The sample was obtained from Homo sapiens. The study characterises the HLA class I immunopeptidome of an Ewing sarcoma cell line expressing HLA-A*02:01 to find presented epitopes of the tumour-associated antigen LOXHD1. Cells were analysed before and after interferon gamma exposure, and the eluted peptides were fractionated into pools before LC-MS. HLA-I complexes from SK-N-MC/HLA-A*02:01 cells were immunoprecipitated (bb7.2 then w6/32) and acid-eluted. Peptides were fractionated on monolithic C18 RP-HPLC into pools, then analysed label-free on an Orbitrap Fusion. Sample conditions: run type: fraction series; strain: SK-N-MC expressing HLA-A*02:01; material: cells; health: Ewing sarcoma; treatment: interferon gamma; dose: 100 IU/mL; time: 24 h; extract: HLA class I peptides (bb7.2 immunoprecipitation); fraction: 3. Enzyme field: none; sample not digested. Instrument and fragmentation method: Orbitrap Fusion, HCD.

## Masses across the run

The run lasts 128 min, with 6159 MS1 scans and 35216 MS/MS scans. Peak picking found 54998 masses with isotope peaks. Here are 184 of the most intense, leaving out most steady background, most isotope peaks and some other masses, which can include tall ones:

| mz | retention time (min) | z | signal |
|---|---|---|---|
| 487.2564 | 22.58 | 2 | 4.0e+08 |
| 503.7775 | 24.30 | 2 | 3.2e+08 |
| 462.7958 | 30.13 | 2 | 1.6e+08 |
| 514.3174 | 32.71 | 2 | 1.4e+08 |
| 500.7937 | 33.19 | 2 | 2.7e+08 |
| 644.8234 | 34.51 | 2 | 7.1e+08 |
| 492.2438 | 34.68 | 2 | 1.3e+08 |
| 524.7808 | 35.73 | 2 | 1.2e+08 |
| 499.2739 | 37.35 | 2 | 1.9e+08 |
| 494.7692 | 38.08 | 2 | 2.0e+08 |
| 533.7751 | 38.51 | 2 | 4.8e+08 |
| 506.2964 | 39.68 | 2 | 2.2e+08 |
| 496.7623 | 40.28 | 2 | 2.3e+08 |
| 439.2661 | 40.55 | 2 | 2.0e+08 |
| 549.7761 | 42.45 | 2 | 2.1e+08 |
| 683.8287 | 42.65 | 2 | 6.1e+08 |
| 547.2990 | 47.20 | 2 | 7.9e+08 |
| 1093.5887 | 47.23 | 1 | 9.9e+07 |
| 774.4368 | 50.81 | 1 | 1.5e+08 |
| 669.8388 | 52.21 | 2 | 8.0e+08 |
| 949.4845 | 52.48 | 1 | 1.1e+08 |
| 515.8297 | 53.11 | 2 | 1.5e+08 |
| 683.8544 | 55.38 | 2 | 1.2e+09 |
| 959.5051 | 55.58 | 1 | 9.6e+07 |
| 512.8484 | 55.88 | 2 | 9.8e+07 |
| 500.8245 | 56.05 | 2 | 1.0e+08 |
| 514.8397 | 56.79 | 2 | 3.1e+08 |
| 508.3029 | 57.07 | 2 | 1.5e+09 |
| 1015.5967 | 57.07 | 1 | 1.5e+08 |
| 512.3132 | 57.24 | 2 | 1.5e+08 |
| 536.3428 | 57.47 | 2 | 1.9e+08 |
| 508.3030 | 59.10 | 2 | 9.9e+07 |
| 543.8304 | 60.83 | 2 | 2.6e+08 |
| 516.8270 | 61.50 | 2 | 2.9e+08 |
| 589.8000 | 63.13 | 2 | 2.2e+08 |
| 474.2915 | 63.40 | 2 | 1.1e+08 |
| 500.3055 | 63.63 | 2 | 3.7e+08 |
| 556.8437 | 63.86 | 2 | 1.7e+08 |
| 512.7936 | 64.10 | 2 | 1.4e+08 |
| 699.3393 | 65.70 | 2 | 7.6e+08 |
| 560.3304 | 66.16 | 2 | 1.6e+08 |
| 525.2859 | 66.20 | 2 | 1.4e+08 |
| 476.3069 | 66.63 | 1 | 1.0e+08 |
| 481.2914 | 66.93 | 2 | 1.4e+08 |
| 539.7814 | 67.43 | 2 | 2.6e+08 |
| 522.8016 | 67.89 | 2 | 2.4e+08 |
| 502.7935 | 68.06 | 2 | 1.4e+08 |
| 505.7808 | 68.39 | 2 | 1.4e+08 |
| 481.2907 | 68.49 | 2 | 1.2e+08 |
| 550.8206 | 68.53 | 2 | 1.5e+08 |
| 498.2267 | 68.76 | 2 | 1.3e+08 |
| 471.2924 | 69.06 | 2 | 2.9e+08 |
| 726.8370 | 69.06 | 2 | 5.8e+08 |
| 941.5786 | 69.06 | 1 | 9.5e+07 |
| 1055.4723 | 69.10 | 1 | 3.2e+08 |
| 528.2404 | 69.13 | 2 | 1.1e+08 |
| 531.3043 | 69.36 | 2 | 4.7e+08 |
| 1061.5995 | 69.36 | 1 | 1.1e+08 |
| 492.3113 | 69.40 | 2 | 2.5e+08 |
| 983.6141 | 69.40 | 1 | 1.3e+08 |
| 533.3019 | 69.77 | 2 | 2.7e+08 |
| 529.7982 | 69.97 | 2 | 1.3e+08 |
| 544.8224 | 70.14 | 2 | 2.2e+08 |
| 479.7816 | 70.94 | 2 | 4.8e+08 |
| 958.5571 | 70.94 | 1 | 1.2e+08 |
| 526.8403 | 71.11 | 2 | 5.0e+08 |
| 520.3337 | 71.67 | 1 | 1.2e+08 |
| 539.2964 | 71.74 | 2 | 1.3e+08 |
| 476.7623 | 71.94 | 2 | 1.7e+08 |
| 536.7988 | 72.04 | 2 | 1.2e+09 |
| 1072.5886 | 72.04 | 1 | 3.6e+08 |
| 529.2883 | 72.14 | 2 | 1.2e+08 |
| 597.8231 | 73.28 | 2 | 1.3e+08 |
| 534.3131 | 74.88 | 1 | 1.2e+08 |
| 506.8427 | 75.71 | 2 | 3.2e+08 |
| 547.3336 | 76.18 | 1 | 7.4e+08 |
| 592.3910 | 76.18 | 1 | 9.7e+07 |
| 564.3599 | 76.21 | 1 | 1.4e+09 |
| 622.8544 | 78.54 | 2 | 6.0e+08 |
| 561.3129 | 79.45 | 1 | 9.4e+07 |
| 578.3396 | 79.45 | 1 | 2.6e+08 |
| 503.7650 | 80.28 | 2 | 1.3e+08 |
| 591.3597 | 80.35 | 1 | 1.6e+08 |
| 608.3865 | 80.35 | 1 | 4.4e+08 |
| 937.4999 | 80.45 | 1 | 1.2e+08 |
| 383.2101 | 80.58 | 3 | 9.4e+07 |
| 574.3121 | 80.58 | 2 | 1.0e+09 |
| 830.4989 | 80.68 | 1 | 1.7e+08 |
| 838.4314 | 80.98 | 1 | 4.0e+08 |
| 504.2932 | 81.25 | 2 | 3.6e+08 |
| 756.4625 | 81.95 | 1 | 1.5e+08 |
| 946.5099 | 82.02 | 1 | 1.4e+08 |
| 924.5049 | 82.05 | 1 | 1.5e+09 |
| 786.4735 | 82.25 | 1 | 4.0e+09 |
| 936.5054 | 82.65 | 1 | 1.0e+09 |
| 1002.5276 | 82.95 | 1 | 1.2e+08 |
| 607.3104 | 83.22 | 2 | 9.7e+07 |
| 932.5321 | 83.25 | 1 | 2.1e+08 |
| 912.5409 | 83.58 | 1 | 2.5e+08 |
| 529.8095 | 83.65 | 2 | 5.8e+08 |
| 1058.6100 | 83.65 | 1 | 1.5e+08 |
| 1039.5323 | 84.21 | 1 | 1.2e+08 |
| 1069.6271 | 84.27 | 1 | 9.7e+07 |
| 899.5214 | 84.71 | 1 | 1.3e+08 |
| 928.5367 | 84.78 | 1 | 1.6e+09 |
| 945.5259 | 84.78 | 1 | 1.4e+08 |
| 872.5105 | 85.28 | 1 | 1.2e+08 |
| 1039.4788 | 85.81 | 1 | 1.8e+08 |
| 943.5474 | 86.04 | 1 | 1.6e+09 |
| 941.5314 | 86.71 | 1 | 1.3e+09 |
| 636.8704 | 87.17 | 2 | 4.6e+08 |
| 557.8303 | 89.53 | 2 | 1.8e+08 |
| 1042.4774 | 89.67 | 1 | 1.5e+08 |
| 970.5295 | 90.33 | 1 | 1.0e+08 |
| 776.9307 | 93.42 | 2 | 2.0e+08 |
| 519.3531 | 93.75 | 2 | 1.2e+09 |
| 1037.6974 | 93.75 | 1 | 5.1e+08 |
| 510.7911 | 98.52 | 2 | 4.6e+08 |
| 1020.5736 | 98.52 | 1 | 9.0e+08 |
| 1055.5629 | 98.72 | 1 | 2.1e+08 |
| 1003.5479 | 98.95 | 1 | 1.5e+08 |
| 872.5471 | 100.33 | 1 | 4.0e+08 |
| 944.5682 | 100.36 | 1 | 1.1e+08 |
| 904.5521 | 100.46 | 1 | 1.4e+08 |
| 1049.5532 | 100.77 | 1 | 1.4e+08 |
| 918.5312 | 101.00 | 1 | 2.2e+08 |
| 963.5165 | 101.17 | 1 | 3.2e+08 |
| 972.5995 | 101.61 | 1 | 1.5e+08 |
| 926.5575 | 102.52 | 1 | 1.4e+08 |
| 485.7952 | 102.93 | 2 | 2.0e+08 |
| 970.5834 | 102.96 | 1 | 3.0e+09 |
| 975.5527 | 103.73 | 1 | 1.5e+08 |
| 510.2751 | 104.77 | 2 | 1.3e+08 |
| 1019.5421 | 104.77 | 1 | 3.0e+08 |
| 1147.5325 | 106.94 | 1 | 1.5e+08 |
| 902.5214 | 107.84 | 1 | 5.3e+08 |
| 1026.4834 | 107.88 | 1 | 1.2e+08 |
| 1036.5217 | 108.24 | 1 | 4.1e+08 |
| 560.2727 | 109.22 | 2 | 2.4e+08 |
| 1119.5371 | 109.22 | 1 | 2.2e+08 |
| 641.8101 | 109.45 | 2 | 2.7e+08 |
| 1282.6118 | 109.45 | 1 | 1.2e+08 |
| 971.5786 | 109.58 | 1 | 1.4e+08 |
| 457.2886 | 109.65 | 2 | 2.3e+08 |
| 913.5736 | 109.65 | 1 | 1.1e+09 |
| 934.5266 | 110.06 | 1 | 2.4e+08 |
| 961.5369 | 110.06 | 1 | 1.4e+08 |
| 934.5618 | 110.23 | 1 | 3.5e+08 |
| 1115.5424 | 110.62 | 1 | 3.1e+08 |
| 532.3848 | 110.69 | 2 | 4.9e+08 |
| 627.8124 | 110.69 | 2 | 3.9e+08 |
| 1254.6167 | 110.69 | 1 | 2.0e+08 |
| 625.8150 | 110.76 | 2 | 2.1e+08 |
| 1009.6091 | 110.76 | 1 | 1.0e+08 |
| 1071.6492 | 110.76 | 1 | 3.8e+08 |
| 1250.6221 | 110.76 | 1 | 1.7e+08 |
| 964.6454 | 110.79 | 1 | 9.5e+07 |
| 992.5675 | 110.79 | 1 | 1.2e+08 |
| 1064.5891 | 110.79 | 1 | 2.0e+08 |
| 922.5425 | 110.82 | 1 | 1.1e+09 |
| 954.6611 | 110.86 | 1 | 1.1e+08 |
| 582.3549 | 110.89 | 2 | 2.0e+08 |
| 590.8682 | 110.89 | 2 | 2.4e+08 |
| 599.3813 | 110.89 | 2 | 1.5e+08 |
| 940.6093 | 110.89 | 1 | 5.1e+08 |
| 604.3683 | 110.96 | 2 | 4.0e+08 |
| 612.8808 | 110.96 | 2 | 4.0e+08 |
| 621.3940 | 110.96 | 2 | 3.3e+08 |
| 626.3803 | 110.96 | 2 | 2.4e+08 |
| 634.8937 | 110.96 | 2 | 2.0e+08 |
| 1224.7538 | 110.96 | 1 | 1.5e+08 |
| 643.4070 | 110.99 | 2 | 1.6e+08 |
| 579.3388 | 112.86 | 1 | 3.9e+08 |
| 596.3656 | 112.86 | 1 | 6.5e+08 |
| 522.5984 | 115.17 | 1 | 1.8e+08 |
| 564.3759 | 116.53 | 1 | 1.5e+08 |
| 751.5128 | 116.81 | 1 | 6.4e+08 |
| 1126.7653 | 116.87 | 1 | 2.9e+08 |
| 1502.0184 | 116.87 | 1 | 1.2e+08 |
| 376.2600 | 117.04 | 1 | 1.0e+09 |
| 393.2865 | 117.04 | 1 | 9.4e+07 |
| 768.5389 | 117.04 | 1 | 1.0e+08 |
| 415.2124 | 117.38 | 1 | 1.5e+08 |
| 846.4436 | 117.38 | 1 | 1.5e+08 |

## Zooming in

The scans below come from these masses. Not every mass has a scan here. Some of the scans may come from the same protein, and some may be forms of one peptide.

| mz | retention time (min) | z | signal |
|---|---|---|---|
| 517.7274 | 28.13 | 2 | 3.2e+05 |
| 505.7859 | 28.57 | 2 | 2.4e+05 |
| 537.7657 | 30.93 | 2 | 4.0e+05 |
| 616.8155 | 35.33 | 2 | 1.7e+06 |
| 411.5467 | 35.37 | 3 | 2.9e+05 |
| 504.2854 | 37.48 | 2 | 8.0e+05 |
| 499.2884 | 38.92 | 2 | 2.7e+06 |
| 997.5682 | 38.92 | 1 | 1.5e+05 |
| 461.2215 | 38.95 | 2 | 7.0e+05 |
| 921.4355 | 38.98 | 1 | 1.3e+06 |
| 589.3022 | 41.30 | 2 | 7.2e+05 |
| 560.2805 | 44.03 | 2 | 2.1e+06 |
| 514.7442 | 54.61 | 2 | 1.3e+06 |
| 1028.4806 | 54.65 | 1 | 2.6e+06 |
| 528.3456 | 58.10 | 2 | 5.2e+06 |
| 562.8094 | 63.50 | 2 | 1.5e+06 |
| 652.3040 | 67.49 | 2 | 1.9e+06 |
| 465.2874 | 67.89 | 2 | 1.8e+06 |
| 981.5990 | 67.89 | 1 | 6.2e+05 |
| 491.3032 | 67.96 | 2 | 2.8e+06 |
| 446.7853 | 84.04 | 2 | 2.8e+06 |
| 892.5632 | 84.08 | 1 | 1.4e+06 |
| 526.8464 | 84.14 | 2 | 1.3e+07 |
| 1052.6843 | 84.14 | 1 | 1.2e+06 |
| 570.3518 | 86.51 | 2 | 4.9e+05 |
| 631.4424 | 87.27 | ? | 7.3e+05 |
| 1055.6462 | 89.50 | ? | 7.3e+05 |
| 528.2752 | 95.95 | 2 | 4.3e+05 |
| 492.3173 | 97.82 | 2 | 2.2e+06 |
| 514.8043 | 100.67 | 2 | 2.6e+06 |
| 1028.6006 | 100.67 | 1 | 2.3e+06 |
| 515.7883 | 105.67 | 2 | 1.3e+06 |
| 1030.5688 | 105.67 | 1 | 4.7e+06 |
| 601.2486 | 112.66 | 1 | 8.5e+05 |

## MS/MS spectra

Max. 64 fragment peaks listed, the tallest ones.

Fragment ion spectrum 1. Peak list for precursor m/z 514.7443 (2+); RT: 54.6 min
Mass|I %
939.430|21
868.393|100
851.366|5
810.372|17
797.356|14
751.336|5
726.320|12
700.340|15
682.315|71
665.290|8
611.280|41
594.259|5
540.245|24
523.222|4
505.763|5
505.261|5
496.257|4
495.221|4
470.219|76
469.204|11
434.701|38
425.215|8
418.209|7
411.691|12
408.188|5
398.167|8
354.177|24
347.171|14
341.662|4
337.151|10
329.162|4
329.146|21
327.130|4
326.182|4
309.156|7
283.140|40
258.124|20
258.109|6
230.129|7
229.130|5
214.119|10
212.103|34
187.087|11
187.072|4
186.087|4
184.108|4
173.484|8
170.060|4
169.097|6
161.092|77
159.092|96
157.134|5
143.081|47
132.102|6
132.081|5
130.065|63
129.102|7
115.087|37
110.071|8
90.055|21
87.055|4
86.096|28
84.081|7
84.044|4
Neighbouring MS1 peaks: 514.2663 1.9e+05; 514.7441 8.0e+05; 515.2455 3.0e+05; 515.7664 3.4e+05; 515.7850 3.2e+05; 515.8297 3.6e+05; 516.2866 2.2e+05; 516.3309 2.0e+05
Peptide matches:
- AAADPNAAWAA [almost certain, 99%]
Protein: Far upstream element-binding protein 2 (KHSRP, Q92945)
Ions assigned:
b9	868.393
imm(W)	159.092
y2	161.092
b8	682.315
b2	143.081
b7	611.280
internal-PNA	283.140
a2	115.087
internal-PN	212.103
internal-PNAA	354.177
b6	540.245
y1	90.055
b4	329.146
b10	939.430
internal-AW	258.124
y7	700.340
y8-H2O	797.356
y3	347.171
b3	214.119
internal-ADPN	398.167
b8-NH3	665.290
y4	418.209
internal-AW-CO	230.129
internal-AAD	258.109
b9-NH3	851.366
b5-H2O	408.188
internal-DPN	327.130
imm(N)	87.055
y3-H2O	329.162
internal-NA	186.087
internal-PN-CO	184.108
internal-AD	187.072

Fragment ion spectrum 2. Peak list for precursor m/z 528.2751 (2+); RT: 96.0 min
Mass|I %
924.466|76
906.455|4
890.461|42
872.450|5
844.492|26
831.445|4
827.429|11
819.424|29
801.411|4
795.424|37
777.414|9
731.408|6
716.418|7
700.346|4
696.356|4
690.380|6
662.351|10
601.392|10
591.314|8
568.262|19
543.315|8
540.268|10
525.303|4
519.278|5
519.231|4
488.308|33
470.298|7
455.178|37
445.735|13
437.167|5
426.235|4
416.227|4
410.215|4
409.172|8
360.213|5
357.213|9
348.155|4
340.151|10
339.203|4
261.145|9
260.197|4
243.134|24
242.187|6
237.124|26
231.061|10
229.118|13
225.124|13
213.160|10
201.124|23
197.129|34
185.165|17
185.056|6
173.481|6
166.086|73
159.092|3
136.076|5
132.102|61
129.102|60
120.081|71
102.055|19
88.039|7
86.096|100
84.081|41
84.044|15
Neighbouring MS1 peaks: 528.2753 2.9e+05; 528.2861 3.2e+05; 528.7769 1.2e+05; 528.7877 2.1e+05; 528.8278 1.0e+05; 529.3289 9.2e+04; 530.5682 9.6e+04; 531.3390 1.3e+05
Peptide matches:
- DIKSVFEAF [almost certain, 99%]
Protein: Poly(U)-binding-splicing factor PUF60 (PUF60, Q9UHX1)
Ions assigned:
imm(L/I)	86.096
y1	166.086
imm(F)	120.081
b8	890.461
imm(K-NH3)	84.081
b7	819.424
y2	237.124
a2	201.124
imm(E)	102.055
imm(E-H2O)	84.044
b8++	445.735
b2	229.118
y7	827.429
b3	357.213
b5	543.315
a1	88.039
internal-IK	242.187
b6	690.380
b8-H2O	872.450
b7-H2O	801.411
b4-H2O	426.235
y3-H2O	348.155
b5-H2O	525.303
b3-H2O	339.203
b7++	410.215

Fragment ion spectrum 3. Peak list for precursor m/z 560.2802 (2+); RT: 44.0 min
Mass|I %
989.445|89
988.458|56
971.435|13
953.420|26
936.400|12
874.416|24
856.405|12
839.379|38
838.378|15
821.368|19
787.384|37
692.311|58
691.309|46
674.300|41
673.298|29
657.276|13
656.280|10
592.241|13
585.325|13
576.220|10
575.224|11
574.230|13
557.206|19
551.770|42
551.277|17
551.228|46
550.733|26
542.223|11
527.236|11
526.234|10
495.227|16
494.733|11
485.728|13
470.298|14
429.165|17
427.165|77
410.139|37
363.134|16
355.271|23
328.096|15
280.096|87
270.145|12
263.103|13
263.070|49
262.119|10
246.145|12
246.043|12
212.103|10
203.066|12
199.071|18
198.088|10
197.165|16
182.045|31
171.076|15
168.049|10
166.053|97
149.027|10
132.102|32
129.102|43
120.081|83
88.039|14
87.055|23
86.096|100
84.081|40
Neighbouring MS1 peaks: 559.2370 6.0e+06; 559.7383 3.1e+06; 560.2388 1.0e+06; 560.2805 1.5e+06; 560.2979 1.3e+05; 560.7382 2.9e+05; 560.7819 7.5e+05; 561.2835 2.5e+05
Peptide matches:
- KIIDDSDSNL [about even, 50%]
- KILDDSDSNL [about even, 50%]
Protein: E3 SUMO-protein ligase RanBP2 (RANBP2, P49792) (or a close relative)
Ions assigned, taking the likeliest candidate:
imm(L/I)	86.096
b9	988.458
p-NH3++	551.770
imm(K-NH3)	84.081
b7	787.384
y1	132.102
b8	874.416
b3	355.271
imm(N)	87.055
p-H2O++	551.277
b4	470.298
imm(D)	88.039
b9-NH3	971.435
b9-H2O++	485.728
b5	585.325
b8-H2O	856.405
y2	246.145
b9++	494.733

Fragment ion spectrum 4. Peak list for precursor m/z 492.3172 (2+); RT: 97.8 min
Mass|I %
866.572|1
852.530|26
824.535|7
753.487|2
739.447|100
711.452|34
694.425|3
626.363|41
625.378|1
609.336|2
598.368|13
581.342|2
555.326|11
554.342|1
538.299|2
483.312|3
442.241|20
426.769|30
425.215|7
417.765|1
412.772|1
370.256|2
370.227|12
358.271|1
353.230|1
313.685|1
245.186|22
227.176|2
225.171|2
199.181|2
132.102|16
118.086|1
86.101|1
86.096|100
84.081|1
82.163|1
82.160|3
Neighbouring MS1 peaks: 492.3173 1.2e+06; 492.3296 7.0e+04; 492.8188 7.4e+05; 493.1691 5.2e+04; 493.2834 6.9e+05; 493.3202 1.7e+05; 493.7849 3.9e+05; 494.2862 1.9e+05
Peptide matches:
- RLGDLALLL [highly likely, 95%]
Protein: Fanconi anemia group G protein (FANCG, O15287)
Ions assigned:
imm(L/I)	86.096
b7	739.447
b6	626.363
a7	711.452
b8++	426.769
b8	852.530
y2	245.186
b4	442.241
y1	132.102
a6	598.368
b7++	370.227
b5	555.326
a8	824.535
b4-NH3	425.215
p-H2O++	483.312
b6-NH3	609.336
b5-NH3	538.299
y2-H2O	227.176
y3	358.271
b6++	313.685
b8-H2O++	417.765

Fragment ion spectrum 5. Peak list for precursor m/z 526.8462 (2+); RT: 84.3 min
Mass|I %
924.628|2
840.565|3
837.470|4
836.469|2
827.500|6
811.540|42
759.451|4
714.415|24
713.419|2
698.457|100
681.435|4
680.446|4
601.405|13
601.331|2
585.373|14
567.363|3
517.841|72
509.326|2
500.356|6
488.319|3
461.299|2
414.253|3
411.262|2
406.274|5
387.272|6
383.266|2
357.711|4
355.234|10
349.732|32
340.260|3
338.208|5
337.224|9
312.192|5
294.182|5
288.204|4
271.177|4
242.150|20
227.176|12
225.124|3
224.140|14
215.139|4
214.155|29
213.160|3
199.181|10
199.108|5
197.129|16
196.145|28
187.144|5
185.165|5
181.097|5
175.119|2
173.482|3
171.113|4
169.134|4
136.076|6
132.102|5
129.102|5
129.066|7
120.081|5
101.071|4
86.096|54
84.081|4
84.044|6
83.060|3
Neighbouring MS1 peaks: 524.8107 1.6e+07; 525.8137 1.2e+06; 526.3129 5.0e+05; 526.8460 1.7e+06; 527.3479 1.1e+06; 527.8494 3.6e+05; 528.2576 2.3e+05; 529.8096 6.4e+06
Peptide matches:
- QILPTLVRL [almost certain, 99%]
Protein: Importin subunit alpha-1 (KPNA2, P52292)
Ions assigned:
y6	698.457
p-H2O++	517.841
imm(L/I)	86.096
y7	811.540
y6++	349.732
a2	214.155
b2	242.150
internal-TL-H2O	197.129
b2-H2O	224.140
y5	601.405
internal-IL	227.176
internal-IL-CO	199.181
b3	355.234
b3-H2O	337.224
y3	387.272
y4	500.356
imm(Q-NH3)	84.044
internal-LPT	312.192
b3-NH3	338.208
internal-LPT-H2O	294.182
y1	132.102
internal-PT	199.108
internal-PT-H2O	181.097
internal-LV-CO	185.165
y7++	406.274
internal-TL-CO	187.144
y2	288.204
y2-NH3	271.177
internal-PT-CO	171.113
y6-H2O	680.446
a1	101.071
internal-TL	215.139
y6-NH3	681.435
internal-LV	213.160
internal-PTLVR	567.363
b2-NH3	225.124
b8++	461.299
internal-PTLV	411.262
y8	924.628

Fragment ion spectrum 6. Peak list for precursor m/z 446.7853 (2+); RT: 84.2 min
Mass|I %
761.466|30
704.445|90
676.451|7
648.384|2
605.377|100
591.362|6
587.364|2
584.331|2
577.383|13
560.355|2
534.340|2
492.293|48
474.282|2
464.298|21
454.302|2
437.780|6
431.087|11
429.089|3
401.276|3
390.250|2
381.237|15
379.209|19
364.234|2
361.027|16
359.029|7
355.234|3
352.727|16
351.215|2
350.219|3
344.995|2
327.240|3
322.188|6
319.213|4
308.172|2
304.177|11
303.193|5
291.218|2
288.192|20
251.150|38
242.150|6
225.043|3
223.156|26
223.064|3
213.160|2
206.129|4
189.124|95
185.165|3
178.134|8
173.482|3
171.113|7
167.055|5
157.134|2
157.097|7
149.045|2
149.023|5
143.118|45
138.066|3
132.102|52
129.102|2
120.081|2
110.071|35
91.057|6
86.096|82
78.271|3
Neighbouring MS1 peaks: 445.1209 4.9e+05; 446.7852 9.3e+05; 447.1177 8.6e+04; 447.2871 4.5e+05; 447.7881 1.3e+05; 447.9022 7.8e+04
Peptide matches:
- HLAGILVGL [almost certain, 99%]
Protein: Rhomboid-related protein 4 (RHBDD1, Q8TEB9)
Ions assigned:
b6	605.377
y2	189.124
b7	704.445
imm(L/I)	86.096
y1	132.102
b5	492.293
b2	251.150
imm(H)	110.071
b8	761.466
a2	223.156
a5	464.298
y3	288.192
b4	379.209
b7++	352.727
b8++	381.237
a6	577.383
b3-H2O	304.177
internal-VG	157.097
a7	676.451
y2-H2O	171.113
internal-LAG	242.150
b3	322.188
p-H2O++	437.780
b6++	303.193
internal-LAGI	355.234
y4	401.276
internal-LV-CO	185.165
internal-LV	213.160
b5-H2O	474.282
internal-VG-CO	129.102
a4	351.215
b6-H2O	587.364

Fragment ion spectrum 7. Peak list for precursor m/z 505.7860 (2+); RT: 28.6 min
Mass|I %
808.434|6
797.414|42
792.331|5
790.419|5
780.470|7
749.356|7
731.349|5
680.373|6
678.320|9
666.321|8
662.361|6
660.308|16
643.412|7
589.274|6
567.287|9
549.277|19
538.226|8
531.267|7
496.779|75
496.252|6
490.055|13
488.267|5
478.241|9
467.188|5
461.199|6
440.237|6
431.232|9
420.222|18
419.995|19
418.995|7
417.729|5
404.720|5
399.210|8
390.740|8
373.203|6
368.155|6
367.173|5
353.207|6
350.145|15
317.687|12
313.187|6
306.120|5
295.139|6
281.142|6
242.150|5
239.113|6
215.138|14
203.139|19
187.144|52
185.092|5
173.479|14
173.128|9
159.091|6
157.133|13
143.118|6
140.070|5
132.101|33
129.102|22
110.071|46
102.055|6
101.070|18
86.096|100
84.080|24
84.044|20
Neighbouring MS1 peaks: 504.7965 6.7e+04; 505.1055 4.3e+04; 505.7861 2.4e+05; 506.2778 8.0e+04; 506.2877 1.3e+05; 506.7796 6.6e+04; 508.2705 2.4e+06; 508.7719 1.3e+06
Peptide matches:
- ETHKAIQAL [almost certain, 99%]
Protein: Poly(U)-binding-splicing factor PUF60 (PUF60, Q9UHX1)
Ions assigned:
imm(L/I)	86.096
p-H2O++	496.779
imm(H)	110.071
y1	132.101
imm(K-NH3)	84.080
imm(E-H2O)	84.044
y2	203.139
b5-H2O	549.277
imm(Q)	101.070
b3-H2O	350.145
b5	567.287
b8-H2O++	431.232
b4-H2O	478.241
y7++	390.740
y7	780.470
y6	643.412
b6-H2O	662.361
b4	496.252
b8++	440.237
b3	368.155
a1	102.055
b6	680.373
y3-H2O	313.187
internal-TH	239.113
b7	808.434
b7++	404.720
internal-IQ	242.150
b7-H2O	790.419

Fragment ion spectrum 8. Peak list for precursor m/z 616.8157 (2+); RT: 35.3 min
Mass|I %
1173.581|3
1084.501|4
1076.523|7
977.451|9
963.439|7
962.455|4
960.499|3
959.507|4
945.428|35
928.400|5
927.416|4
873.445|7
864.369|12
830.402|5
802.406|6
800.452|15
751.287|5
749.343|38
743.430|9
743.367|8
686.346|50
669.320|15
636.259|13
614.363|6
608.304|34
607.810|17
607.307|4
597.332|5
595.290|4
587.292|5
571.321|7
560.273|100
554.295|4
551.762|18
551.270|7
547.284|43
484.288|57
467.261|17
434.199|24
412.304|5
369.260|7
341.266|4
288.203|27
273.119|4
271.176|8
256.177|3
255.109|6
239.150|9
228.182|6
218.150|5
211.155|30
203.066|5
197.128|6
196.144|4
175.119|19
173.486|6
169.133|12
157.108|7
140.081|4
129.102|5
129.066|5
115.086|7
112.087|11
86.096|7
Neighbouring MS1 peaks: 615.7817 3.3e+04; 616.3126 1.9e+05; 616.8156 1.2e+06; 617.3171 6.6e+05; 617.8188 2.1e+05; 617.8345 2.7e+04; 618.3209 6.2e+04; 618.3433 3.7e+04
Peptide matches:
- RVLDSDGSDRL [almost certain, 99%]
Protein: BAR/IMD domain-containing adapter protein 2 (BAIAP2, Q9UQB8)
Ions assigned:
b4	484.288
b6	686.346
y5	547.284
y7	749.343
b9	945.428
p-NH3++	608.304
y2	288.203
p-H2O++	607.810
b4-NH3	467.261
b6-NH3	669.320
y8	864.369
imm(R-NH3)	112.087
y9	977.451
b2-NH3	239.150
b7	743.367
y2-NH3	271.176
b10++	551.270
b3	369.260
b5	571.321
imm(L/I)	86.096
y10	1076.523
a2	228.182
a8	802.406
b8	830.402
b9-NH3	928.400
internal-DS	203.066
a3	341.266
b9-H2O	927.416
b5-NH3	554.295
b10-NH3	1084.501
b2	256.177

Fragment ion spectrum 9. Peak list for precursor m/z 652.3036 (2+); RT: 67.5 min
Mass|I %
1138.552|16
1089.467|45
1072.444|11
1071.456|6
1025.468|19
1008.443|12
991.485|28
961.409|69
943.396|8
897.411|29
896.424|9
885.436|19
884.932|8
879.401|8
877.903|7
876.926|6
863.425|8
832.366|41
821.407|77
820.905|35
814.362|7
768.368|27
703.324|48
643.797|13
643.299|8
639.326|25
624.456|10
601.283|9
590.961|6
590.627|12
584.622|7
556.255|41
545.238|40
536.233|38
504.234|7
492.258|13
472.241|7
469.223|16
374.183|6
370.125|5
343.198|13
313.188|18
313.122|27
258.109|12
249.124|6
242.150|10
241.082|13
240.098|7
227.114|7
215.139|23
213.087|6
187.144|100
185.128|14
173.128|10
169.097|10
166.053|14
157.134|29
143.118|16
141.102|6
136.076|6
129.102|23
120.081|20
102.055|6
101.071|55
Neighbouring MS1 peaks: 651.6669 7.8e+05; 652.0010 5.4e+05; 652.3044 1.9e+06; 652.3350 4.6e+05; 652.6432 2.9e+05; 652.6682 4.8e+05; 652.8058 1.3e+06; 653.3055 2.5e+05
Peptide matches:
- TLQEEFSRFM[Oxidation] [almost certain, 99%]
Protein: Dynamin-like GTPase OPA1, mitochondrial (OPA1, O60313)
Ions assigned:
a2	187.144
y7	961.409
imm(Q)	101.071
y5	703.324
y8	1089.467
y4	556.255
y6	832.366
y8++	545.238
y8-H2O++	536.233
y7-CH4SO	897.411
b8	991.485
y6-CH4SO	768.368
y2	313.122
y5-CH4SO	639.326
b2	215.139
imm(F)	120.081
y8-CH4SO	1025.468
y3	469.223
b9	1138.552
y1	166.053
y4-CH4SO	492.258
b3	343.198
p-NH3++	643.797
internal-QE	258.109
y8-NH3	1072.444
internal-LQ	242.150
b5	601.283
p-H2O++	643.299
y7-H2O	943.396
b4	472.241
y6-H2O	814.362
internal-QE-H2O	240.098
imm(E)	102.055
y8-H2O	1071.456
y2-CH4SO	249.124

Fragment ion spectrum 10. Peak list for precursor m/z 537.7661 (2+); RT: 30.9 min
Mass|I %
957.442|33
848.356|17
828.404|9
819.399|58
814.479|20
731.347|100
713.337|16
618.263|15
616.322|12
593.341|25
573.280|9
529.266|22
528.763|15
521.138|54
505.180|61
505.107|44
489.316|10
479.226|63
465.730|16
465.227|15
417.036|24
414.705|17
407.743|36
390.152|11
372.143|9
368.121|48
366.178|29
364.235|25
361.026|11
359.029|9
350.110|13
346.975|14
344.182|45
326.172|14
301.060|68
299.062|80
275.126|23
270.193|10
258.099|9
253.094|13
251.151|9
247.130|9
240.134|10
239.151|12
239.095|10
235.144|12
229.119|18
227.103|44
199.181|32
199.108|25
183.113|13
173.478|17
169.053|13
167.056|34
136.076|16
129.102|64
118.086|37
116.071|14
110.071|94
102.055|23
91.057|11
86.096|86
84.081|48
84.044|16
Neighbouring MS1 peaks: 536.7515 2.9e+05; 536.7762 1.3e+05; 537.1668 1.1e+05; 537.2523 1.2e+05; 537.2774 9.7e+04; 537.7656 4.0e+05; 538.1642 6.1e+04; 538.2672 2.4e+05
Peptide matches:
- LLHHDDPEV [almost certain, 99%]
Protein: Importin subunit alpha-1 (KPNA2, P52292)
Ions assigned:
b6	731.347
imm(H)	110.071
imm(L/I)	86.096
b8++	479.226
internal-HHDD	505.180
internal-HDD	368.121
y3	344.182
y1	118.086
b8	957.442
a2	199.181
b6++	366.178
b3	364.235
imm(E)	102.055
y2-H2O	229.119
b7++	414.705
y7	848.356
imm(E-H2O)	84.044
b6-H2O	713.337
p-H2O++	528.763
y3-H2O	326.172
b5	616.322
internal-HHD	390.152
b7	828.404
y2	247.130
b4++	251.151

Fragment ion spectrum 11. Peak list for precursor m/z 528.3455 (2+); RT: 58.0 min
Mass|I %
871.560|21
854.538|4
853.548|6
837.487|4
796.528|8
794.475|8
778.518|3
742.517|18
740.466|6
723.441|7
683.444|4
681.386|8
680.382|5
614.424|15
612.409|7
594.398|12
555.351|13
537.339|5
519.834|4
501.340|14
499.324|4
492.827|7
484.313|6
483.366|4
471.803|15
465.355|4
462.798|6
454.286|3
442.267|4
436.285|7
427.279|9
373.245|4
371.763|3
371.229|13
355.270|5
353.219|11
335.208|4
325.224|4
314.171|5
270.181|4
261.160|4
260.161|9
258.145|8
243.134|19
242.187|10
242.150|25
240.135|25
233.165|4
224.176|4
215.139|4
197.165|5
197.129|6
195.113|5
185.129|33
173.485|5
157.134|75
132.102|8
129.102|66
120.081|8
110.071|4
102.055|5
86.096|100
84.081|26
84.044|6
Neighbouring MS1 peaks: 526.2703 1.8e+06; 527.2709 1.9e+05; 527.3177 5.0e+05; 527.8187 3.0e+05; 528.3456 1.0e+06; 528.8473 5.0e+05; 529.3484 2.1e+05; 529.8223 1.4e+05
Peptide matches:
- ALEKIKIQL [almost certain, 99%]
Protein: Condensin complex subunit 3 (NCAPG, Q9BPX3)
Ions assigned:
imm(L/I)	86.096
a2	157.134
b2	185.129
imm(K-NH3)	84.081
internal-EK-H2O	240.135
y2-H2O	242.150
y7	871.560
y2-NH3	243.134
y6	742.517
y5	614.424
y4	501.340
b5	555.351
internal-LEK	371.229
internal-LEK-H2O	353.219
internal-KI	242.187
y7-H2O++	427.279
y2	260.161
y1	132.102
internal-EK	258.145
b7	796.528
y7++	436.285
y8++	492.827
imm(E-H2O)	84.044
y7-H2O	853.548
y4-NH3	484.313
b8++	462.798
imm(E)	102.055
b5-H2O	537.339
b3	314.171
internal-IKI	355.270
y7-NH3	854.538
y3	373.245
internal-EKIK	499.324
internal-KIKI	483.366
p-NH3++	519.834
b4	442.267
b6	683.444
y6++	371.763
b7-H2O	778.518
b8-NH3++	454.286

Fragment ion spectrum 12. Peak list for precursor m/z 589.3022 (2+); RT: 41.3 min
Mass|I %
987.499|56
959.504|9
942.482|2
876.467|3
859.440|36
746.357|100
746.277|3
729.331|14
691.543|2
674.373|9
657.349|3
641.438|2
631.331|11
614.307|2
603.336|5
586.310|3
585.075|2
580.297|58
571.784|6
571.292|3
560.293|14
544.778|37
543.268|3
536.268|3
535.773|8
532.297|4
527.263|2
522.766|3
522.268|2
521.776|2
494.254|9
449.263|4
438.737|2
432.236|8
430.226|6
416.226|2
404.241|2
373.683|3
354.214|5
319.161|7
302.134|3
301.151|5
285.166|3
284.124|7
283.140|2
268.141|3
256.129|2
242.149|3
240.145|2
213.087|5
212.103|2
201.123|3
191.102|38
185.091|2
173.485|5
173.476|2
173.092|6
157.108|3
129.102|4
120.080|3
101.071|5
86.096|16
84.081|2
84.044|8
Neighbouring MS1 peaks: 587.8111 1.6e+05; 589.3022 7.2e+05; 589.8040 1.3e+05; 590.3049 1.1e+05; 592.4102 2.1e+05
Peptide matches:
- RQFQADLQTA [almost certain, 99%]
Protein: Cytospin-A (SPECC1L, Q69YQ0)
Ions assigned:
b6	746.357
p-H2O++	580.297
b8	987.499
y2	191.102
b9++	544.778
b7	859.440
imm(L/I)	86.096
b4	560.293
b6-NH3	729.331
b5	631.331
b8++	494.254
a8	959.504
b9-H2O++	535.773
imm(Q-NH3)	84.044
b3	432.236
y3	319.161
y2-H2O	173.092
b7++	430.226
a5	603.336
imm(Q)	101.071
y3-H2O	301.151
a4	532.297
b2-NH3	268.141
b4-NH3	543.268
b2	285.166
b6++	373.683
internal-LQ	242.149
y3-NH3	302.134
b9-NH3++	536.268
imm(F)	120.080
b5-NH3	614.307
a3	404.241

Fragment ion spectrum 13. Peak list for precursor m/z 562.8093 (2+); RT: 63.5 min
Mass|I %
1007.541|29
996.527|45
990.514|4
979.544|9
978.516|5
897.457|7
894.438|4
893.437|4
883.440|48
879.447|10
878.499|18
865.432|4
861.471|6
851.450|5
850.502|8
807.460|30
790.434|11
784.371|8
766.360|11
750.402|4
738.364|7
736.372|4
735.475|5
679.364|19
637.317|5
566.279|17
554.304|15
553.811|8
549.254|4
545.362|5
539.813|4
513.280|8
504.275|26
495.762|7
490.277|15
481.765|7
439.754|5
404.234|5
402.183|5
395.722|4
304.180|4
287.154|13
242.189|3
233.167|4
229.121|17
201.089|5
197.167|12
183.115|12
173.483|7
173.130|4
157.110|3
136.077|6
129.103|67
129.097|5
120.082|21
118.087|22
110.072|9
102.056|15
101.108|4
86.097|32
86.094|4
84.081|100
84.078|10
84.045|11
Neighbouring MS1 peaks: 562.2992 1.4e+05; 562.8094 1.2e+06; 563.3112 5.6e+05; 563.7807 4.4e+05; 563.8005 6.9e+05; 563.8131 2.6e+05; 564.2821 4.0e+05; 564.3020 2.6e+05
Peptide matches:
- KLFRFDAEV [almost certain, 99%]
Protein: E3 SUMO-protein ligase RanBP2 (RANBP2, P49792) (or a close relative)
Ions assigned:
imm(K-NH3)	84.081
y7	883.440
y8	996.527
imm(L/I)	86.097
b6	807.460
b8	1007.541
b8++	504.275
y1	118.087
imm(F)	120.082
b7	878.499
internal-FRFD	566.279
y2-H2O	229.121
p-NH3++	554.304
imm(E)	102.056
b6-NH3	790.434
imm(E-H2O)	84.045
a8	979.544
a7	850.502
p-H2O++	553.811
b8-NH3++	495.762
b7-NH3	861.471
b7++	439.754
b4	545.362
b6++	404.234
internal-AE	201.089
y8-H2O	978.516
y6	736.372
y7-H2O	865.432
b8-NH3	990.514
internal-FR	304.180
a1	101.108
b6-NH3++	395.722
b2	242.189

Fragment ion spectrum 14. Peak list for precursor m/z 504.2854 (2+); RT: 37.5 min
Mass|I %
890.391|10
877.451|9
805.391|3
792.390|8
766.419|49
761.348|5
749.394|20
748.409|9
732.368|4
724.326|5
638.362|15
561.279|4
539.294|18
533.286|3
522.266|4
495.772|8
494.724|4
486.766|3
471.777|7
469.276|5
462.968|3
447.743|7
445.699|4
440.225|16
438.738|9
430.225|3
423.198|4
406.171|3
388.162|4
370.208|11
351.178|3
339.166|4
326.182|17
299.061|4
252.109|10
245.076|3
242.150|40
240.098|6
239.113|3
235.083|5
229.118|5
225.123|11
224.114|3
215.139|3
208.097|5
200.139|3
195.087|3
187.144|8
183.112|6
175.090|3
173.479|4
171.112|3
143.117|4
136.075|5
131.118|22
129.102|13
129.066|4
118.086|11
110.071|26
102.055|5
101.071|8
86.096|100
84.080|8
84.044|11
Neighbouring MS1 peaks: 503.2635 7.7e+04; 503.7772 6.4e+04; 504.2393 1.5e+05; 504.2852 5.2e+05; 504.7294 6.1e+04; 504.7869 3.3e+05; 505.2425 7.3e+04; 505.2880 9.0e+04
Peptide matches:
- IQQVVNHGL [almost certain, 99%]
Protein: Importin subunit alpha-1 (KPNA2, P52292)
Ions assigned:
imm(L/I)	86.096
y7	766.419
b2	242.150
imm(H)	110.071
y7-NH3	749.394
y5	539.294
y3	326.182
y4	440.225
y6	638.362
b2-NH3	225.123
imm(Q-NH3)	84.044
b3	370.208
internal-NH	252.109
b8++	438.738
y8-NH3	877.451
p-NH3++	495.772
imm(Q)	101.071
y8++	447.743
b4	469.276
y4-NH3	423.198
y5-NH3	522.266
internal-VNH	351.178
internal-HG	195.087
b8-NH3++	430.225
internal-NH-CO	224.114
y2-H2O	171.112

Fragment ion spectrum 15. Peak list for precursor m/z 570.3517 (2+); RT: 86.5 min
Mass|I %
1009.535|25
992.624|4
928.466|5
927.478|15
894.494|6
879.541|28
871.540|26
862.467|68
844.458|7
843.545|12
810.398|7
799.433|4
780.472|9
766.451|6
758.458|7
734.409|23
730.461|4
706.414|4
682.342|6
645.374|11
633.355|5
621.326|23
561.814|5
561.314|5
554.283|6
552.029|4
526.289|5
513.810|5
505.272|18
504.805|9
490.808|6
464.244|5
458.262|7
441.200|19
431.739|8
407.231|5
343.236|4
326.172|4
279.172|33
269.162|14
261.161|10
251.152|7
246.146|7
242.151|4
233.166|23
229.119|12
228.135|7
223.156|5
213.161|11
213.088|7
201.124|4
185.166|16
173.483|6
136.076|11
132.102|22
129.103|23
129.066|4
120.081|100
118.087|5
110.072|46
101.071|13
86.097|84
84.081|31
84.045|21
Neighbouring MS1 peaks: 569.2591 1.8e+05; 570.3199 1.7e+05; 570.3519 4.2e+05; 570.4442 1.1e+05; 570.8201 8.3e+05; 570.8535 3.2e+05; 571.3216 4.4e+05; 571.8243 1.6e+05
Peptide matches:
- FLVERLLHI [almost certain, 99%]
Protein: Condensin complex subunit 3 (NCAPG, Q9BPX3)
Ions assigned:
imm(F)	120.081
imm(L/I)	86.097
imm(H)	110.072
y7	879.541
b7	871.540
a2	233.166
y1	132.102
imm(E-H2O)	84.045
internal-LV-CO	185.166
y2	269.162
a7	843.545
internal-VE	229.119
internal-LV	213.161
b5	645.374
b2	261.161
y6	780.472
b8++	504.805
y2-H2O	251.152
b6	758.458
a6	730.461
y8	992.624
internal-VE-CO	201.124

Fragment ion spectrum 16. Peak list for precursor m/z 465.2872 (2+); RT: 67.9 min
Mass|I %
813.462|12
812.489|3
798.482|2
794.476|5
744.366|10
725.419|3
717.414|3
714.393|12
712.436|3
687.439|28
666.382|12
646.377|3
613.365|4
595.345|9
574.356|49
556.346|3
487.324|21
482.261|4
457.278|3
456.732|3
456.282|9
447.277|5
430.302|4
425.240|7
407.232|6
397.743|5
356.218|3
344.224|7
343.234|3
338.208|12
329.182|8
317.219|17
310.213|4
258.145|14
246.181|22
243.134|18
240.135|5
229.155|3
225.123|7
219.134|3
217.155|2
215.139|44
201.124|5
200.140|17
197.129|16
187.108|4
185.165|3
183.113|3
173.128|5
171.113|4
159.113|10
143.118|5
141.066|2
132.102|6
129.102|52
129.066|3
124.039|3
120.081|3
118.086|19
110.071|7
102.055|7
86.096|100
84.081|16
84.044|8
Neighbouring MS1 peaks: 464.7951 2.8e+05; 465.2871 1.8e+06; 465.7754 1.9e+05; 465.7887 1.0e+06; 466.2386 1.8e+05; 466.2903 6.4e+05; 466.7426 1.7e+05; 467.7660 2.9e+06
Peptide matches:
- ELLSGLAKV [almost certain, 99%]
Protein: Ral GTPase-activating protein subunit beta (RALGAPB, Q86X10)
Ions assigned:
imm(L/I)	86.096
y6	574.356
a2	215.139
y7	687.439
y2	246.181
y5	487.324
y1	118.086
b2	243.134
internal-AK	200.140
y3	317.219
imm(K-NH3)	84.081
internal-LSG	258.145
b7-H2O	666.382
b3-H2O	338.208
p-H2O++	456.282
b6-H2O	595.345
internal-SGLA	329.182
imm(E-H2O)	84.044
y7++	344.224
b2-H2O	225.123
a1	102.055
b4-H2O	425.240
internal-LS-CO	173.128
internal-GL-CO	143.118
internal-LS	201.124
internal-LSG-H2O	240.135
b8-H2O	794.476
b8-H2O++	397.743
b5-H2O	482.261
y4	430.302
internal-GL	171.113
internal-LS-H2O	183.113
y6-H2O	556.346
y2-NH3	229.155
b8	812.489
b3	356.218

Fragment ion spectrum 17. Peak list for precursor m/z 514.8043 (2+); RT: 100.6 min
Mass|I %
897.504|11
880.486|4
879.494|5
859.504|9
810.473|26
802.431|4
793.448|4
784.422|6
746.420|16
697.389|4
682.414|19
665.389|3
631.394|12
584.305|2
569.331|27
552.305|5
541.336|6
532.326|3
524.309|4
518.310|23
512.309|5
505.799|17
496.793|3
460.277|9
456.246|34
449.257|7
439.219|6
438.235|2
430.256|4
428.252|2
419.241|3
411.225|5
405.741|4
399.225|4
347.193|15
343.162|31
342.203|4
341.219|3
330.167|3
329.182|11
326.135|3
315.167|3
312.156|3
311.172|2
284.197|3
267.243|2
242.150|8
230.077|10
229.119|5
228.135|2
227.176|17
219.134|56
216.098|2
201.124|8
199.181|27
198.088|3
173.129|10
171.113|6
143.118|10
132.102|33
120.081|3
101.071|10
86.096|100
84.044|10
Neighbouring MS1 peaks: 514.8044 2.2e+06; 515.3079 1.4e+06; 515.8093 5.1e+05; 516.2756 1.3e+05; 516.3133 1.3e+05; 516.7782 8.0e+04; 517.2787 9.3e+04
Peptide matches:
- IINDLLQSL [almost certain, 99%]
Protein: Far upstream element-binding protein 2 (KHSRP, Q92945)
Ions assigned:
imm(L/I)	86.096
y2	219.134
b4	456.246
y1	132.102
internal-IND	343.162
b5	569.331
a2	199.181
b7	810.473
b6	682.414
b2	227.176
p-H2O++	505.799
y3	347.193
y3-H2O	329.182
b8	897.504
imm(Q)	101.071
imm(Q-NH3)	84.044
internal-ND	230.077
y4	460.277
y2-H2O	201.124
internal-LQ	242.150
a5	541.336
y7-H2O	784.422
b4-NH3	439.219
internal-DL	229.119
b8-H2O	879.494
b5-NH3	552.305
b8-NH3	880.486
internal-DLL	342.203
y7	802.431
b7-NH3	793.448
b6-NH3	665.389
b3	341.219
y3-NH3	330.167
internal-QS-H2O	198.088
internal-QS	216.098
internal-IN	228.135
a4	428.252
b4-H2O	438.235
Probably mixed in: GLLDLPFRV (2+, m/z 515.31): b2 171.113, b3 284.197, b4 399.225, b5 512.309, y4 518.310, y5 631.394, y6 746.420, y7 859.504

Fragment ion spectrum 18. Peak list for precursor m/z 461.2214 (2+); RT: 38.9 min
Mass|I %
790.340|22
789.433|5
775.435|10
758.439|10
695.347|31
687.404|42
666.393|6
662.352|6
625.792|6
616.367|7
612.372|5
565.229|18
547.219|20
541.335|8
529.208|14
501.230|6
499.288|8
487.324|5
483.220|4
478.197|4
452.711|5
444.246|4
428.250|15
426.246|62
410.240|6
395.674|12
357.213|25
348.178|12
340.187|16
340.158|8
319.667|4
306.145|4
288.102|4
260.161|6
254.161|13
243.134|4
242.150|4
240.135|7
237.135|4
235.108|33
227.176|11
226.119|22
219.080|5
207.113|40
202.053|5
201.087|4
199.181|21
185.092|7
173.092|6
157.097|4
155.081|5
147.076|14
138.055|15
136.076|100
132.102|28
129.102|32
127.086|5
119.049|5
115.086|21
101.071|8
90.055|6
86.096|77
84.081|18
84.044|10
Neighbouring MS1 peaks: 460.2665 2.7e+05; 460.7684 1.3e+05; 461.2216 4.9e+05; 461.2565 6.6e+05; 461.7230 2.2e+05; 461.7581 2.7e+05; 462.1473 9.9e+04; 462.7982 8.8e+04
Peptide matches:
- AM[Oxidation]GTTSPQL [almost certain, 99%]
Protein: Cytospin-A (SPECC1L, Q69YQ0)
Ions assigned:
imm(L/I)	86.096
y1	132.102
y3	357.213
b8	790.340
b6-H2O	547.219
b6	565.229
y3-NH3	340.187
imm(Q-NH3)	84.044
imm(Q)	101.071
y2	260.161
b6-CH4SO	501.230
b2-CH4SO	155.081
b2	219.080
p-NH3++	452.711
y2-H2O	242.150
y2-NH3	243.134
y4	444.246
b5	478.197

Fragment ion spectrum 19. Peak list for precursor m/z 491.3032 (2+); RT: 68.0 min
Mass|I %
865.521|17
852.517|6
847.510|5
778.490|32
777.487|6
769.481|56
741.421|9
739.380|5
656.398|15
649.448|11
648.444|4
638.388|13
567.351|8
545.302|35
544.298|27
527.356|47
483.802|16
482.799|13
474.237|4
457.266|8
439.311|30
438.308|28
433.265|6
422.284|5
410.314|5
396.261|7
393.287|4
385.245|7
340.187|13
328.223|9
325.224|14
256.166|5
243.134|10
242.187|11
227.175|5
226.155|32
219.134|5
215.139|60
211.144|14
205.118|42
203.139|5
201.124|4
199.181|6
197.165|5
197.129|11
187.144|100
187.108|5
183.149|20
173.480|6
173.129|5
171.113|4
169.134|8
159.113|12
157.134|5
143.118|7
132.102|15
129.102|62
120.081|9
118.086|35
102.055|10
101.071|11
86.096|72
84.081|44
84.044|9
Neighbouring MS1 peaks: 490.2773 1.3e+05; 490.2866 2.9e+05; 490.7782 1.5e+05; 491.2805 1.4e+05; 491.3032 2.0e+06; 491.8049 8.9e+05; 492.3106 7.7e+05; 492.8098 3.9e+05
Peptide matches:
- KLPVPLESV [almost certain, 99%]
Protein: E3 SUMO-protein ligase RanBP2 (RANBP2, P49792) (or a close relative)
Ions assigned:
imm(L/I)	86.096
imm(K-NH3)	84.081
y2	205.118
y1	118.086
b4	438.308
y5	544.298
b4-NH3++	211.144
internal-PLE	340.187
b2	242.187
imm(E)	102.055
imm(E-H2O)	84.044
b7	777.487
a4	410.314
y2-H2O	187.108
b6	648.444

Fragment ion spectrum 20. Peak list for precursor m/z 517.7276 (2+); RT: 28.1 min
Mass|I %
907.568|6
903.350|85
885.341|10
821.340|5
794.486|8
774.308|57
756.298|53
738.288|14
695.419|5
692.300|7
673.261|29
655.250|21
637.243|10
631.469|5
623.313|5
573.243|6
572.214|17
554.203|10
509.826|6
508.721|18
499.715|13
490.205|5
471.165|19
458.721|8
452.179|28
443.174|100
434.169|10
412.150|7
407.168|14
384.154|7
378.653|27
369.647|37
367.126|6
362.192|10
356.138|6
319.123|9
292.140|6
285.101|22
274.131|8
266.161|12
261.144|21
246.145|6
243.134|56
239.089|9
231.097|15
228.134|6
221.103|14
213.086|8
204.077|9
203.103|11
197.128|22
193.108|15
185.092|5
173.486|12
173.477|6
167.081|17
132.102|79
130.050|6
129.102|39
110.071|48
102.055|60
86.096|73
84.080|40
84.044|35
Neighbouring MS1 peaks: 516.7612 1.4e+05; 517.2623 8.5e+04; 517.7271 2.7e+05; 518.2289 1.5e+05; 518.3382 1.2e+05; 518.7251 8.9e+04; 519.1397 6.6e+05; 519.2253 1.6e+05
Peptide matches:
- HM[Oxidation]ADTTTEL [almost certain, 99%]
Protein: SNF-related serine/threonine-protein kinase (SNRK, Q9NRH2)
Ions assigned:
b8-H2O++	443.174
b8	903.350
y1	132.102
imm(L/I)	86.096
imm(E)	102.055
b7	774.308
y2-H2O	243.134
b7-H2O	756.298
imm(H)	110.071
imm(E-H2O)	84.044
b6	673.261
b8++	452.179
b7-H2O++	378.653
b2	285.101
b6-H2O	655.250
y2	261.144
b4	471.165
p-H2O++	508.721
b5	572.214
internal-TE	231.097
b4-CH4SO	407.168
b2-CH4SO	221.103
internal-TT	203.103
y3	362.192
b5-H2O	554.203
b8-H2O	885.341
internal-TE-H2O	213.086
b3	356.138
b3-CH4SO	292.140
internal-TT-H2O	185.092

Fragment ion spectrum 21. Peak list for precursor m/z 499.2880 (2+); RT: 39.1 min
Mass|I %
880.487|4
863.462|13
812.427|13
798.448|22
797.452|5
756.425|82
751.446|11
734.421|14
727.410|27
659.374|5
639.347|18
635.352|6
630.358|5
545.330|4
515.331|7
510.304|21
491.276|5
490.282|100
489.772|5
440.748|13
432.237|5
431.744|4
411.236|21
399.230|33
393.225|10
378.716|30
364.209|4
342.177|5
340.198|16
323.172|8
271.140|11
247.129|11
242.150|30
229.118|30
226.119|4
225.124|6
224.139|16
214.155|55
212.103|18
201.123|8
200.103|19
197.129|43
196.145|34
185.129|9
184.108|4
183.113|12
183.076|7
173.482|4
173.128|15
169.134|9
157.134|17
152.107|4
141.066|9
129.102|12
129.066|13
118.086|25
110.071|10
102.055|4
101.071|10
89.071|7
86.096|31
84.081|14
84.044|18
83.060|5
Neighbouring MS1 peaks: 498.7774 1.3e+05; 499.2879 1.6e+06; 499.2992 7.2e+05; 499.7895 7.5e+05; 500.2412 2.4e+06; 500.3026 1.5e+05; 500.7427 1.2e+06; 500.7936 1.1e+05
Peptide matches:
- QLPNKAVEV [almost certain, 99%]
Protein: Dynamin-like GTPase OPA1, mitochondrial (OPA1, O60313)
Ions assigned:
p-H2O++	490.282
y7	756.425
a2	214.155
imm(L/I)	86.096
y7++	378.716
b2	242.150
y2-H2O	229.118
y1	118.086
internal-PNKA	411.236
internal-PNKAV	510.304
internal-PNKAVE	639.347
internal-PN	212.103
imm(E-H2O)	84.044
internal-PNK	340.198
b2-H2O	224.139
b7-NH3	734.421
imm(K-NH3)	84.081
b8++	440.748
b8-NH3	863.462
b7	751.446
y2	247.129
a1	101.071
b6-NH3	635.352
b2-NH3	225.124
b8-NH3++	432.237
y6	659.374
b8	880.487
imm(E)	102.055
y5	545.330
b8-H2O++	431.744
internal-PN-CO	184.108
Probably mixed in: AQAPDLQRV (2+, m/z 499.28): b2 200.103, b3 271.140, y4 515.331, y5 630.358, y6 727.410, y7 798.448

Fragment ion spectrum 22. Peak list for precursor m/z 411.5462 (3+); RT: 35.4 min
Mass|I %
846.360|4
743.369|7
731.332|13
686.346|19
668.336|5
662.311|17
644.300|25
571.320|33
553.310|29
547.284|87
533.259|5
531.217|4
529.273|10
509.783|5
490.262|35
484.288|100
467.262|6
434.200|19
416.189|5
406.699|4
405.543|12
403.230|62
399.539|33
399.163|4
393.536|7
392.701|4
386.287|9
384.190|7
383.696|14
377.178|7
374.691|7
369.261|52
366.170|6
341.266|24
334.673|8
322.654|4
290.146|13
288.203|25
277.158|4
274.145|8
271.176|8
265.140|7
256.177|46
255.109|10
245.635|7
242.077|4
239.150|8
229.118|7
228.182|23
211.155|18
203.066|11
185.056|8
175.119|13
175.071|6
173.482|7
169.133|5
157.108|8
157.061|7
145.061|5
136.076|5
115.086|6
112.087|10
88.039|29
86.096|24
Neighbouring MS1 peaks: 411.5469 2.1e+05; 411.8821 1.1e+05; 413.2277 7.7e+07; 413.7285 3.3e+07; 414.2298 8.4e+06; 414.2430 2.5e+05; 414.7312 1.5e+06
Same neutral mass as scan 8, in a different charge state and at about the same time. Recurring here: that scan's b2, b3, b4, b5, b6, b7, y2 and y5.
Peptide matches:
- RVLDSDGSDRL [almost certain, 99%]
Protein: BAR/IMD domain-containing adapter protein 2 (BAIAP2, Q9UQB8)
Ions assigned:
b4	484.288
y5	547.284
y3	403.230
b3	369.261
b2	256.177
y4	490.262
b5	571.320
b5-H2O	553.310
imm(D)	88.039
y6-H2O	644.300
y2	288.203
a3	341.266
imm(L/I)	86.096
a2	228.182
b6	686.346
y6	662.311
y7-H2O	731.332
p-H2O+++	405.543
internal-DS	203.066
imm(R-NH3)	112.087
y5-H2O	529.273
internal-DS-H2O	185.056
y2-NH3	271.176
y5++	274.145
b6-H2O++	334.673
b2-NH3	239.150
y4++	245.635
b7	743.369
y5-H2O++	265.140
internal-LD	229.118
b4-NH3	467.262
y7-H2O++	366.170
internal-DS-CO	175.071
internal-GS	145.061
b6-H2O	668.336
internal-GSDR	416.189
b8-H2O++	406.699
y6-H2O++	322.654
y8-H2O	846.360
b5-H2O++	277.158

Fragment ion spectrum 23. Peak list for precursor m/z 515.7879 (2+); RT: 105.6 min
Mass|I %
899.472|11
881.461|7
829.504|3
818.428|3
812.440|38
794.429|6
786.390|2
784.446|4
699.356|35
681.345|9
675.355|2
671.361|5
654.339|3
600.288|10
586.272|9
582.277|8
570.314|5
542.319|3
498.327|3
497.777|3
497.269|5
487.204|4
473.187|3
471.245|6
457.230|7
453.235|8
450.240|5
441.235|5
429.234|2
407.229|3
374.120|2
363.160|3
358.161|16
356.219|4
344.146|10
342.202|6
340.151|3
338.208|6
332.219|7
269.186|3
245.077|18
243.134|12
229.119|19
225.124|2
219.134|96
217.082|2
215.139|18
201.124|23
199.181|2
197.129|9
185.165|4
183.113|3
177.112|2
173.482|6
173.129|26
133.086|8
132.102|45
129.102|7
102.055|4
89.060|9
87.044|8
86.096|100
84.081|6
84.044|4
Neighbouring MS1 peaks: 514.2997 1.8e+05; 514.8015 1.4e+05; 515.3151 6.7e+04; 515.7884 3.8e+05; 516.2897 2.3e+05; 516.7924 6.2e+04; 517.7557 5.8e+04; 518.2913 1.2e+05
Peptide matches:
- EILDEVISL [almost certain, 99%]
Protein: Dynamin-like GTPase OPA1, mitochondrial (OPA1, O60313)
Ions assigned:
imm(L/I)	86.096
y2	219.134
y1	132.102
b7	812.440
b6	699.356
y2-H2O	201.124
internal-LD	229.119
a2	215.139
internal-DE	245.077
internal-LDE	358.161
b2	243.134
b8	899.472
internal-DEV	344.146
b5	600.288
b6-H2O	681.345
b4-H2O	453.235
b5-H2O	582.277
y3	332.219
b8-H2O	881.461
internal-LDEV	457.230
b7-H2O	794.429
b4	471.245
internal-ILD	342.202
b3-H2O	338.208
a6	671.361
a7	784.446
b3	356.219
imm(E-H2O)	84.044
a1	102.055
y5-H2O	542.319
internal-LDE-H2O	340.151
internal-DE-CO	217.082
internal-EVIS	429.234
b2-H2O	225.124
y6	675.355

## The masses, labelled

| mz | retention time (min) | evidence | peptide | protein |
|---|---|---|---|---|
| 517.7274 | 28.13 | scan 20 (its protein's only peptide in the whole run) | HM[Oxidation]ADTTTEL | SNRK (rests on one peptide) |
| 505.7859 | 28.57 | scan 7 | ETHKAIQAL | PUF60 |
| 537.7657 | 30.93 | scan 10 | LLHHDDPEV | KPNA2 |
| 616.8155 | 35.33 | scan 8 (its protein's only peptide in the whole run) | RVLDSDGSDRL | BAIAP2 (rests on one peptide) |
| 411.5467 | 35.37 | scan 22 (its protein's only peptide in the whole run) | RVLDSDGSDRL | BAIAP2 (rests on one peptide) |
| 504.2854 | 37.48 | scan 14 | IQQVVNHGL | KPNA2 |
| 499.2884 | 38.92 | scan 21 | QLPNKAVEV | OPA1 |
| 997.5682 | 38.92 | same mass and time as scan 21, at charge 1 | QLPNKAVEV | OPA1 |
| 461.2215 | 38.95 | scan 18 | AM[Oxidation]GTTSPQL | SPECC1L |
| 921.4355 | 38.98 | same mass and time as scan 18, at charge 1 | AM[Oxidation]GTTSPQL | SPECC1L |
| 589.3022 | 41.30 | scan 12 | RQFQADLQTA | SPECC1L |
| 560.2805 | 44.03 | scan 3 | KIIDDSDSNL (I or L uncertain) | RANBP2 (or a close relative) |
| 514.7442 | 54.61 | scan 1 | AAADPNAAWAA | KHSRP |
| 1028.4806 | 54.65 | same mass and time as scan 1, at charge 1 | AAADPNAAWAA | KHSRP |
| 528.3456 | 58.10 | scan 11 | ALEKIKIQL | NCAPG |
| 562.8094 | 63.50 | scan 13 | KLFRFDAEV | RANBP2 (or a close relative) |
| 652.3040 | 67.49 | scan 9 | TLQEEFSRFM[Oxidation] | OPA1 |
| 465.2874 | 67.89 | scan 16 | ELLSGLAKV | RALGAPB |
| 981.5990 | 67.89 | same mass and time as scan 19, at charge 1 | KLPVPLESV | RANBP2 (or a close relative) |
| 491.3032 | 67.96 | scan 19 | KLPVPLESV | RANBP2 (or a close relative) |
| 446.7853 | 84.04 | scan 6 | HLAGILVGL | RHBDD1 |
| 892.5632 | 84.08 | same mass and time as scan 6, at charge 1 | HLAGILVGL | RHBDD1 |
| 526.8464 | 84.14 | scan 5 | QILPTLVRL | KPNA2 |
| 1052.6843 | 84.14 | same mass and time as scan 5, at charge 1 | QILPTLVRL | KPNA2 |
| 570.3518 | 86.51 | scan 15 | FLVERLLHI | NCAPG |
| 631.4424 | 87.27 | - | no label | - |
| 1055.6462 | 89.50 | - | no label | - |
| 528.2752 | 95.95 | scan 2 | DIKSVFEAF | PUF60 |
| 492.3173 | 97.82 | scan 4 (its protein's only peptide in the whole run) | RLGDLALLL | FANCG (rests on one peptide) |
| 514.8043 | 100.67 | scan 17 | IINDLLQSL | KHSRP |
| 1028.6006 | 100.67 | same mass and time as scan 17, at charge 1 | IINDLLQSL | KHSRP |
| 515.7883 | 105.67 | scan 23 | EILDEVISL | OPA1 |
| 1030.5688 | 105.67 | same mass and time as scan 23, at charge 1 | EILDEVISL | OPA1 |
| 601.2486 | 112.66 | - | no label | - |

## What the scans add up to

- Scans 1 and 17: 2 peptides of Far upstream element-binding protein 2 (KHSRP, Q92945). These scans cover residues 385-393 and 568-578 of its 711 residues.
- Scans 2 and 7: 2 peptides of Poly(U)-binding-splicing factor PUF60 (PUF60, Q9UHX1). These scans cover residues 241-249 and 524-532 of its 559 residues.
- Scans 3, 13 and 19: 3 peptides of E3 SUMO-protein ligase RanBP2 (RANBP2, P49792). These scans cover residues 720-729, 734-742 and 2041-2049 of its 3224 residues. Each could also come from a close relative.
- Scans 5, 10 and 14: 3 peptides of Importin subunit alpha-1 (KPNA2, P52292). These scans cover residues 251-267 and 370-378 of its 529 residues.
- Scans 9, 21 and 23: 3 peptides of Dynamin-like GTPase OPA1, mitochondrial (OPA1, O60313). These scans cover residues 600-608, 664-672 and 676-685 of its 960 residues.
- Scans 11 and 15: 2 peptides of Condensin complex subunit 3 (NCAPG, Q9BPX3). These scans cover residues 443-451 and 886-894 of its 1015 residues.
- Scans 12 and 18: 2 peptides of Cytospin-A (SPECC1L, Q69YQ0). These scans cover residues 747-756 and 968-976 of its 1117 residues.